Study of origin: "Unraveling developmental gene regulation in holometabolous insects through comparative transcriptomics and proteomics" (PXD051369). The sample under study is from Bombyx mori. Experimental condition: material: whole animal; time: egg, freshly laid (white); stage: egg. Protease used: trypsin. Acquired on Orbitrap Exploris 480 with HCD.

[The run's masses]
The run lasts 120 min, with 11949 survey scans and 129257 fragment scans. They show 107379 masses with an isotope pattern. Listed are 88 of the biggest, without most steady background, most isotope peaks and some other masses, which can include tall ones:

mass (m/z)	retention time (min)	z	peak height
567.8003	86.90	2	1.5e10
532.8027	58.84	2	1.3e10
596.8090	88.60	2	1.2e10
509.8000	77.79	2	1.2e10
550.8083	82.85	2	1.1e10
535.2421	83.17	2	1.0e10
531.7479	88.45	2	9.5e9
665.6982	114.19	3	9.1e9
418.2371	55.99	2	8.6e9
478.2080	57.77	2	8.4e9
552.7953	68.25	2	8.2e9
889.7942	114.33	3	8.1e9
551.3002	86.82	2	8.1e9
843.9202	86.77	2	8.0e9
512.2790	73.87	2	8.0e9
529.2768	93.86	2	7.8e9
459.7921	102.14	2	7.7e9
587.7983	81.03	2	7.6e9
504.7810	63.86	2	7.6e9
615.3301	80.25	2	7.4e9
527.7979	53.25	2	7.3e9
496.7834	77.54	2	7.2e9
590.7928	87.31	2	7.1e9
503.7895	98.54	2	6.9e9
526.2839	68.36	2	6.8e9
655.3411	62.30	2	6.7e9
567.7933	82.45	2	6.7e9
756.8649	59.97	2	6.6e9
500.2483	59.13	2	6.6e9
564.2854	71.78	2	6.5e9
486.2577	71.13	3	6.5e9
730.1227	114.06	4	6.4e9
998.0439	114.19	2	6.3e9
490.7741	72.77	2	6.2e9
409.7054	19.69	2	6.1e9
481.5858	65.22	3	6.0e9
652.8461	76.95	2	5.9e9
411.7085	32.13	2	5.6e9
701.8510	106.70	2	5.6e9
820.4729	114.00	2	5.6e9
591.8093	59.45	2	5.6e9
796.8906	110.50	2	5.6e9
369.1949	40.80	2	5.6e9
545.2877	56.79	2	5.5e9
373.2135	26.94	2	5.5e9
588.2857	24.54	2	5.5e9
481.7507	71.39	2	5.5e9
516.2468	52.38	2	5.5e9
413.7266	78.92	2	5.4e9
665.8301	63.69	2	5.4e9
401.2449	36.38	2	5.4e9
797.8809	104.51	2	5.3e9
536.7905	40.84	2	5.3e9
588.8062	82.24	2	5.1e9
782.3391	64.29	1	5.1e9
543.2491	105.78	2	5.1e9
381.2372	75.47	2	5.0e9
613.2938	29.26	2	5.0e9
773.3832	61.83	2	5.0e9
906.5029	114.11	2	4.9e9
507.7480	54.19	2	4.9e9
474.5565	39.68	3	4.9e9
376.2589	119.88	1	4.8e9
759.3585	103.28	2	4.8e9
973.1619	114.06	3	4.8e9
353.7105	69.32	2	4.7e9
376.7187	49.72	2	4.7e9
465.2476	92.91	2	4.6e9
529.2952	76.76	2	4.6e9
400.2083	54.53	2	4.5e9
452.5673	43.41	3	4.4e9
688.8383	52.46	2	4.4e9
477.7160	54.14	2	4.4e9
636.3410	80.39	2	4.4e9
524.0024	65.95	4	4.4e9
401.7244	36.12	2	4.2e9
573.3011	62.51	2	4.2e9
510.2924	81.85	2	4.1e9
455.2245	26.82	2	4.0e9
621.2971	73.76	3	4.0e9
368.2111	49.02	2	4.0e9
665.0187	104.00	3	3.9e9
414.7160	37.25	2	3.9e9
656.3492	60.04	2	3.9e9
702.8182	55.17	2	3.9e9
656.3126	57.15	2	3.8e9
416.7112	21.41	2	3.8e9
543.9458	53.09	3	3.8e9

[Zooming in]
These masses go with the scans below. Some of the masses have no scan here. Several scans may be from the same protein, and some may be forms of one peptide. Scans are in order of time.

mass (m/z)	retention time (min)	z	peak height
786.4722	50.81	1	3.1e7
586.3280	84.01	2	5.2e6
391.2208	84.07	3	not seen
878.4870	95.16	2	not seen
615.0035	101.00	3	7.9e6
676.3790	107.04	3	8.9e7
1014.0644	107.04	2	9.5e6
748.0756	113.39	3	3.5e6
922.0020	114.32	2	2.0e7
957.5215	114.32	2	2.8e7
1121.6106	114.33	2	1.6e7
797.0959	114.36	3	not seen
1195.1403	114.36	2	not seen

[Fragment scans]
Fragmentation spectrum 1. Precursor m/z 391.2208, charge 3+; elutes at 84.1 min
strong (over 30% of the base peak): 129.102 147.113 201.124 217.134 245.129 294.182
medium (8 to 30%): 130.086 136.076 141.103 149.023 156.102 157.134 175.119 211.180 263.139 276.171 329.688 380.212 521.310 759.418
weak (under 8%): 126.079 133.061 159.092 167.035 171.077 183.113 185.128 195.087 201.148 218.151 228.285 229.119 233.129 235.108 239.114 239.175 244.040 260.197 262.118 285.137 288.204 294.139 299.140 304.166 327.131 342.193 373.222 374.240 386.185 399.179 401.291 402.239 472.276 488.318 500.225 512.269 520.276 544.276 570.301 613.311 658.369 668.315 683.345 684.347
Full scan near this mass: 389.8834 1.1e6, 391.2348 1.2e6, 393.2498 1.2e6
Peptide matches:
1. DIALTHFNLK [99%]
Ions assigned: 147.113 y1, 260.197 y2, 374.240 y3, 521.310 y4, 658.369 y5, 329.688 y5++, 759.418 y6, 380.212 y6++, 472.276 y8++, 229.119 b2, 129.102 y1-H2O, 130.086 y1-NH3, 201.124 a2, 386.185 int THF, 399.179 int HFN, 500.225 int THFN

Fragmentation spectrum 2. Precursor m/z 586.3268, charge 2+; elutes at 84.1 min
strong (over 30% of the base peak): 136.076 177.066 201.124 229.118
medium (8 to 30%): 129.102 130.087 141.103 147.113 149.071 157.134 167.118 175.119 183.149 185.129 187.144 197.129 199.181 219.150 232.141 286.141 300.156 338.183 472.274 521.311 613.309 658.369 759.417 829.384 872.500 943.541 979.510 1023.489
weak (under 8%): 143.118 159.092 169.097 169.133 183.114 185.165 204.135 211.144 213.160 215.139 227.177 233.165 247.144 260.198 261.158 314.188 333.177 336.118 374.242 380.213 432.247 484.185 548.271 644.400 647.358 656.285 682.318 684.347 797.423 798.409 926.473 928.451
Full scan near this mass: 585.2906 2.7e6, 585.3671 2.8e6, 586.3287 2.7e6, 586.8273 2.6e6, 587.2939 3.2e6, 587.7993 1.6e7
Same neutral mass as scan 1, at another charge and at about the same time. Shared peaks include that scan's y1, y2, y3, y4, y5, y6, y6++ and y8++.
Peptide matches:
1. DIALTHFNLK [99%]
Ions assigned: 147.113 y1, 260.198 y2, 374.242 y3, 521.311 y4, 658.369 y5, 759.417 y6, 380.213 y6++, 872.500 y7, 943.541 y8, 472.274 y8++, 229.118 b2, 300.156 b3, 798.409 b7, 129.102 y1-H2O, 130.087 y1-NH3, 201.124 a2

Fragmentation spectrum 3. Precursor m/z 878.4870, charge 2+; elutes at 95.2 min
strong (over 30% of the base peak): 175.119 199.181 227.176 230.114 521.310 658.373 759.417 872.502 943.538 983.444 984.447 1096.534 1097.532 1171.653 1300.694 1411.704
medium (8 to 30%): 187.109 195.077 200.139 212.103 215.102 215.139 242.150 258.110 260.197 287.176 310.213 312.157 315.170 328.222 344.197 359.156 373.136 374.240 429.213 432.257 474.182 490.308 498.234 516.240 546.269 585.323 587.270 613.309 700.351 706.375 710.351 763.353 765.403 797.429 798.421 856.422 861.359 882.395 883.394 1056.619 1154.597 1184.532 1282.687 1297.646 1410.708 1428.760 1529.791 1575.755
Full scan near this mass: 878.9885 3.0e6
Compared with scan 1, the neutral mass is about 584.32 Da heavier. Shared peaks include scan 1's y2, y3, y4, y5 and y6.
Peptide matches:
1. LLTQEDIALTHFNLK [99%]
Ions assigned: 260.197 y2, 374.240 y3, 521.310 y4, 658.373 y5, 759.417 y6, 872.502 y7, 943.538 y8, 1056.619 y9, 1171.653 y10, 1300.694 y11, 1428.760 y12, 1529.791 y13, 765.403 y13++, 227.176 b2, 328.222 b3, 585.323 b5, 700.351 b6, 1282.687 y11-H2O, 1411.704 y12-NH3, 706.375 y12-NH3++, 310.213 b3-H2O, 199.181 a2, 212.103 int TQ-H2O, 215.139 int LT, 230.114 int TQ, 258.110 int QE, 359.156 int TQE, 373.136 int QED, 474.182 int TQED

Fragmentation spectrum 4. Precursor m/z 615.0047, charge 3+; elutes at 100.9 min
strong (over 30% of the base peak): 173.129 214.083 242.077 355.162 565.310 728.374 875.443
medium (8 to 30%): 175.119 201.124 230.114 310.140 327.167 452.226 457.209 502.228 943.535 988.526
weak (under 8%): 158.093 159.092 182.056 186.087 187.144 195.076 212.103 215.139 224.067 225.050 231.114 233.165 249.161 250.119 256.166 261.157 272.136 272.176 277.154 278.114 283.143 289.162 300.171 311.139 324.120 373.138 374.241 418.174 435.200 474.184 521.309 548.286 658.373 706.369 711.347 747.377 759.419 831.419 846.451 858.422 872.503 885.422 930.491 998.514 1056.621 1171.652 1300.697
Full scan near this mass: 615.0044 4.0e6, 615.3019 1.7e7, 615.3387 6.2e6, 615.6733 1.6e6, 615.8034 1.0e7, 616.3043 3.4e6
Compared with scan 3, this peptide measures about 87.03 Da heavier. The peaks in common include that scan's y4, y5, y6, y7, y8, y9, y10 and y11.
Peptide matches:
1. SLLTQEDIALTHFNLK [99%]
Ions assigned: 374.241 y3, 521.309 y4, 261.157 y4++, 658.373 y5, 759.419 y6, 872.503 y7, 943.535 y8, 1056.621 y9, 1171.652 y10, 1300.697 y11, 201.124 b2, 706.369 y12-NH3++, 173.129 a2

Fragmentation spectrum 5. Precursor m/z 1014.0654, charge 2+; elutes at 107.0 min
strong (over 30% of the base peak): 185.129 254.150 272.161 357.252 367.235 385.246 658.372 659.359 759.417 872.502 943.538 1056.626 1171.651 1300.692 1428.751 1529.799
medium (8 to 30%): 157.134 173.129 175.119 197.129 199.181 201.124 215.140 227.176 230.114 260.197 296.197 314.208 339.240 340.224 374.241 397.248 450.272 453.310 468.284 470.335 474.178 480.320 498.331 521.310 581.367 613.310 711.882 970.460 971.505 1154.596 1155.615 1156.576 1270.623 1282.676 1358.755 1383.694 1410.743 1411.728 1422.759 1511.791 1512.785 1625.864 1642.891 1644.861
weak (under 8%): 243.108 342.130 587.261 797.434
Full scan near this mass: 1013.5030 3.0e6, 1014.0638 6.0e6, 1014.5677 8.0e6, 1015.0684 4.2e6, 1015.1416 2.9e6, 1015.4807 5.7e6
Relative to scan 4, this peptide measures about 184.12 Da heavier. Shared peaks include scan 4's y4, y5, y6, y7, y8, y9, y10 and y11. Moved by the same mass: scan 4's b2 to 385.246 (b4 here).
Peptide matches:
1. LASLLTQEDIALTHFNLK [99%]
Ions assigned: 260.197 y2, 374.241 y3, 521.310 y4, 658.372 y5, 759.417 y6, 872.502 y7, 943.538 y8, 1056.626 y9, 1171.651 y10, 1300.692 y11, 1428.751 y12, 1529.799 y13, 1642.891 y14, 185.129 b2, 272.161 b3, 385.246 b4, 498.331 b5, 971.505 b9, 1282.676 y11-H2O, 1410.743 y12-H2O, 1411.728 y12-NH3, 1511.791 y13-H2O, 1512.785 y13-NH3, 1625.864 y14-NH3, 254.150 b3-H2O, 367.235 b4-H2O, 480.320 b5-H2O, 581.367 b6-H2O, 157.134 a2, 357.252 a4, 470.335 a5, 173.129 int SL-CO, 197.129 int LT-H2O, 199.181 int LL-CO, 201.124 int SL, 215.140 int LT, 227.176 int LL, 230.114 int TQ, 296.197 int SLL-H2O, 314.208 int SLL

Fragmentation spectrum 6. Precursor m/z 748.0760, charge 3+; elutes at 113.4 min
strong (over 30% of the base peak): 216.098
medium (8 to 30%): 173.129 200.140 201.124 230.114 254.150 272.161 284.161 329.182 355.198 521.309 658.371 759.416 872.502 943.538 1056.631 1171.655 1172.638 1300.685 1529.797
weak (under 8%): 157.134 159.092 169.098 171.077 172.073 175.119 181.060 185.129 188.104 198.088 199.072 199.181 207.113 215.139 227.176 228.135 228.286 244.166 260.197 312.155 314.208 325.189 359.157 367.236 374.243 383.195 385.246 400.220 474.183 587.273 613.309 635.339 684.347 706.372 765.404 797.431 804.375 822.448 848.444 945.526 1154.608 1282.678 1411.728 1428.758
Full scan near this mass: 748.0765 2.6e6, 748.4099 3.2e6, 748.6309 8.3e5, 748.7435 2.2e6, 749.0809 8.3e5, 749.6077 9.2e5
Relative to scan 5, the neutral mass is about 215.09 Da heavier. The peaks in common include that scan's y6, y7, y8, y9, y10, y11, y12 and y13. Moved by the same mass: that scan's b2 to 400.220 (b4 here).
Peptide matches:
1. TNLASLLTQEDIALTHFNLK [99%]
Ions assigned: 260.197 y2, 374.243 y3, 521.309 y4, 658.371 y5, 759.416 y6, 872.502 y7, 943.538 y8, 1056.631 y9, 1171.655 y10, 1300.685 y11, 1428.758 y12, 1529.797 y13, 765.404 y13++, 216.098 b2, 329.182 b3, 400.220 b4, 1282.678 y11-H2O, 1411.728 y12-NH3, 706.372 y12-NH3++, 198.088 b2-H2O, 199.072 b2-NH3, 312.155 b3-NH3, 383.195 b4-NH3, 188.104 a2, 157.134 int LA-CO, 173.129 int SL-CO, 185.129 int LA, 199.181 int LL-CO, 200.140 int NL-CO, 201.124 int SL, 215.139 int LT, 227.176 int LL, 228.135 int NL, 230.114 int TQ, 254.150 int LAS-H2O, 272.161 int LAS, 314.208 int SLL, 359.157 int TQE, 385.246 int LASL, 474.183 int TQED

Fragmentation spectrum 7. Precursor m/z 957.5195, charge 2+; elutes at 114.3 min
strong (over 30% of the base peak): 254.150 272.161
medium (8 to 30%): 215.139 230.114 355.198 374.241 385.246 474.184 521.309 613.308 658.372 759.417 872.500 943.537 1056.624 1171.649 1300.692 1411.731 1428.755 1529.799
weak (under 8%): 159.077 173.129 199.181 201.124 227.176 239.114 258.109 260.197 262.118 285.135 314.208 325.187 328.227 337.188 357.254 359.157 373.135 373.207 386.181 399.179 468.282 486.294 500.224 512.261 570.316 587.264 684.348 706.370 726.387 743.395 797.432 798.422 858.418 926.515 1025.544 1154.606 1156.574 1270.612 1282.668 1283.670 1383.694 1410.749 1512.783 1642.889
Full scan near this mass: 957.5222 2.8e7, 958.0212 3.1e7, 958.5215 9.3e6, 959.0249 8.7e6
Compared with scan 4, this peptide measures about 71.03 Da heavier. The peaks in common include that scan's y4, y5, y6, y7, y8, y9, y10 and y11. Moved by the same mass: scan 4's b2 to 272.161 (b3 here).
Peptide matches:
1. ASLLTQEDIALTHFNLK [99%]
Ions assigned: 260.197 y2, 374.241 y3, 521.309 y4, 658.372 y5, 759.417 y6, 872.500 y7, 943.537 y8, 1056.624 y9, 1171.649 y10, 1300.692 y11, 1428.755 y12, 1529.799 y13, 1642.889 y14, 159.077 b2, 272.161 b3, 385.246 b4, 486.294 b5, 743.395 b7, 858.418 b8, 926.515 y8-NH3, 1283.670 y11-NH3, 1410.749 y12-H2O, 1411.731 y12-NH3, 706.370 y12-NH3++, 1512.783 y13-NH3, 254.150 b3-H2O, 468.282 b5-H2O, 173.129 int SL-CO, 199.181 int LL-CO, 201.124 int SL, 215.139 int LT, 227.176 int LL, 230.114 int TQ, 239.114 int TH, 258.109 int QE, 262.118 int FN, 285.135 int HF, 314.208 int SLL, 359.157 int TQE, 373.135 int QED, 386.181 int THF, 399.179 int HFN, 474.184 int TQED, 500.224 int THFN, 512.261 int HFNL

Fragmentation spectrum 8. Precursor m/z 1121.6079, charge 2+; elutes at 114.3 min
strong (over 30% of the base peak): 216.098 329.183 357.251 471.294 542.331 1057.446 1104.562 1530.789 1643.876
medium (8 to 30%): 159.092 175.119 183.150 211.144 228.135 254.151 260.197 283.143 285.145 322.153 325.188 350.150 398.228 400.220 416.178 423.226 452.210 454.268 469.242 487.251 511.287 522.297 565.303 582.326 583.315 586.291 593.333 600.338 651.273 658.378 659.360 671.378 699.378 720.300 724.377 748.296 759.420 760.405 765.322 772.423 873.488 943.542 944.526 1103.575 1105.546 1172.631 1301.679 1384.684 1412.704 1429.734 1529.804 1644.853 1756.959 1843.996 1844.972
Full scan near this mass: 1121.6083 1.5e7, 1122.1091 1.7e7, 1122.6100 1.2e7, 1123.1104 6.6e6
Same neutral mass as scan 6, at another charge. Shared peaks include scan 6's b2, b3, b4, y2, y5, y6, y8 and y13.
Peptide matches:
1. TNLASLLTQEDIALTHFNLK [99%]
Ions assigned: 260.197 y2, 658.378 y5, 759.420 y6, 943.542 y8, 1529.804 y13, 216.098 b2, 329.183 b3, 400.220 b4, 487.251 b5, 600.338 b6, 469.242 b5-H2O, 582.326 b6-H2O, 583.315 b6-NH3

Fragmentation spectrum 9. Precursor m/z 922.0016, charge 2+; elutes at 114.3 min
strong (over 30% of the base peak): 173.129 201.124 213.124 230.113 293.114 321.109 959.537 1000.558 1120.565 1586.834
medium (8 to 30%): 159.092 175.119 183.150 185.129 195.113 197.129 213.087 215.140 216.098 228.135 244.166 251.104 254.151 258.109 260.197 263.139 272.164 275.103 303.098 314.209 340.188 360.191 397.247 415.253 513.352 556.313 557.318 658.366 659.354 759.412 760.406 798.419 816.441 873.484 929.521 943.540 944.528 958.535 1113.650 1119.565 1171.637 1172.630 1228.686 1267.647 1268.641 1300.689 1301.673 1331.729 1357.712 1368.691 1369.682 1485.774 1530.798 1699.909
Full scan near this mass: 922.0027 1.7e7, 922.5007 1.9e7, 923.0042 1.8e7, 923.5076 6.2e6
The same neutral mass as scan 4, at another charge, but 13 min later. The peaks in common include scan 4's b2, y5, y6, y8, y10 and y11.
Peptide matches:
1. SLLTQEDIALTHFNLK [99%]
Ions assigned: 260.197 y2, 658.366 y5, 759.412 y6, 943.540 y8, 1171.637 y10, 1300.689 y11, 201.124 b2, 314.209 b3, 415.253 b4, 397.247 b4-H2O, 173.129 a2, 1172.630 y10 isotope

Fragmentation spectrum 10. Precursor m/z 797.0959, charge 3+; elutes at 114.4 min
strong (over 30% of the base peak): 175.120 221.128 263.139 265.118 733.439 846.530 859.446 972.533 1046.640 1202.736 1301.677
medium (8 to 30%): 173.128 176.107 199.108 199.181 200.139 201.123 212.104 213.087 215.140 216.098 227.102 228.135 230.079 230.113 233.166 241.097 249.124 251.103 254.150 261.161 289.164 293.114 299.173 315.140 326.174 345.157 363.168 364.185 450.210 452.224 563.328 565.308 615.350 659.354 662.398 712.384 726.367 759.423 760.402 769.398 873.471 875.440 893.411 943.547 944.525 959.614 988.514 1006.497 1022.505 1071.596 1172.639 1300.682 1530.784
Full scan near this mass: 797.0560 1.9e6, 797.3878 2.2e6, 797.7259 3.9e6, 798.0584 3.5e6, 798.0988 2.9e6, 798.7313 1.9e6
Peptide matches:
1. FTNLASLLTQEDIALTHFNLK [45%]
Ions assigned: 261.161 y4++, 759.423 y6, 943.547 y8, 1300.682 y11, 249.124 b2, 363.168 b3, 345.157 b3-H2O, 944.525 b9-NH3, 1071.596 b10-H2O, 221.128 a2, 1301.677 y11 isotope

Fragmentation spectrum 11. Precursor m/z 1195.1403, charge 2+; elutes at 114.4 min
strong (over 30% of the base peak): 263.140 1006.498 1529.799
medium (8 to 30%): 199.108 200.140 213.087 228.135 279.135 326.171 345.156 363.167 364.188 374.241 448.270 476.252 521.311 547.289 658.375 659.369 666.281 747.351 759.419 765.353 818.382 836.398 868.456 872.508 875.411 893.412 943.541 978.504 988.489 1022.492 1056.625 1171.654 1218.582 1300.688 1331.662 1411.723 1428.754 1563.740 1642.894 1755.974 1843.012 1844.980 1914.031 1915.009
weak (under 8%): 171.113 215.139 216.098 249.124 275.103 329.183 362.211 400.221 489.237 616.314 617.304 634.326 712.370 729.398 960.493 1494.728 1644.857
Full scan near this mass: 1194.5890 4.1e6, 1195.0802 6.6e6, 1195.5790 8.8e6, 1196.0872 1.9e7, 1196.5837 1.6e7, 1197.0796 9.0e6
Against scan 6, the neutral mass is about 147.06 Da heavier. The peaks in common include scan 6's y6, y7, y8, y9, y10, y11, y12 and y13. Moved by the same mass: scan 6's b2 to 363.167 (b3 here), b3 to 476.252 (b4 here), b4 to 547.289 (b5 here).
Peptide matches:
1. FTNLASLLTQEDIALTHFNLK [99%]
Ions assigned: 374.241 y3, 521.311 y4, 658.375 y5, 759.419 y6, 872.508 y7, 943.541 y8, 1056.625 y9, 1171.654 y10, 1300.688 y11, 1428.754 y12, 1529.799 y13, 1642.894 y14, 1755.974 y15, 1843.012 y16, 1914.031 y17, 249.124 b2, 363.167 b3, 476.252 b4, 547.289 b5, 634.326 b6, 1411.723 y12-NH3, 345.156 b3-H2O, 616.314 b6-H2O, 617.304 b6-NH3, 729.398 b7-H2O, 329.183 int TNL, 400.221 int TNLA

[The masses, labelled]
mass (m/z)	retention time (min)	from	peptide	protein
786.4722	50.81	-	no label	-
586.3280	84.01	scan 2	DIALTHFNLK	VG
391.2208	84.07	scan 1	DIALTHFNLK	VG
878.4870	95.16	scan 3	LLTQEDIALTHFNLK	VG
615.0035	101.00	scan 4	SLLTQEDIALTHFNLK	VG
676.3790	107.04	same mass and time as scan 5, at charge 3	LASLLTQEDIALTHFNLK	VG
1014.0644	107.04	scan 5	LASLLTQEDIALTHFNLK	VG
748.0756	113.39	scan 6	TNLASLLTQEDIALTHFNLK	VG
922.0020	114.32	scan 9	SLLTQEDIALTHFNLK	VG
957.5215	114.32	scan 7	ASLLTQEDIALTHFNLK	VG
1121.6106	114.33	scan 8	TNLASLLTQEDIALTHFNLK	VG
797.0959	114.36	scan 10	FTNLASLLTQEDIALTHFNLK (only a guess)	VG, if the peptide is right
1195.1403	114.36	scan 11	FTNLASLLTQEDIALTHFNLK	VG

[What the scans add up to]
- Scans 1, 2, 3, 4, 5, 6, 7, 8, 9 and 11: 7 peptides of Vitellogenin (VG, Q27309). These scans cover residues 1118-1138 of its 1782 residues. Scan 10 may belong here too.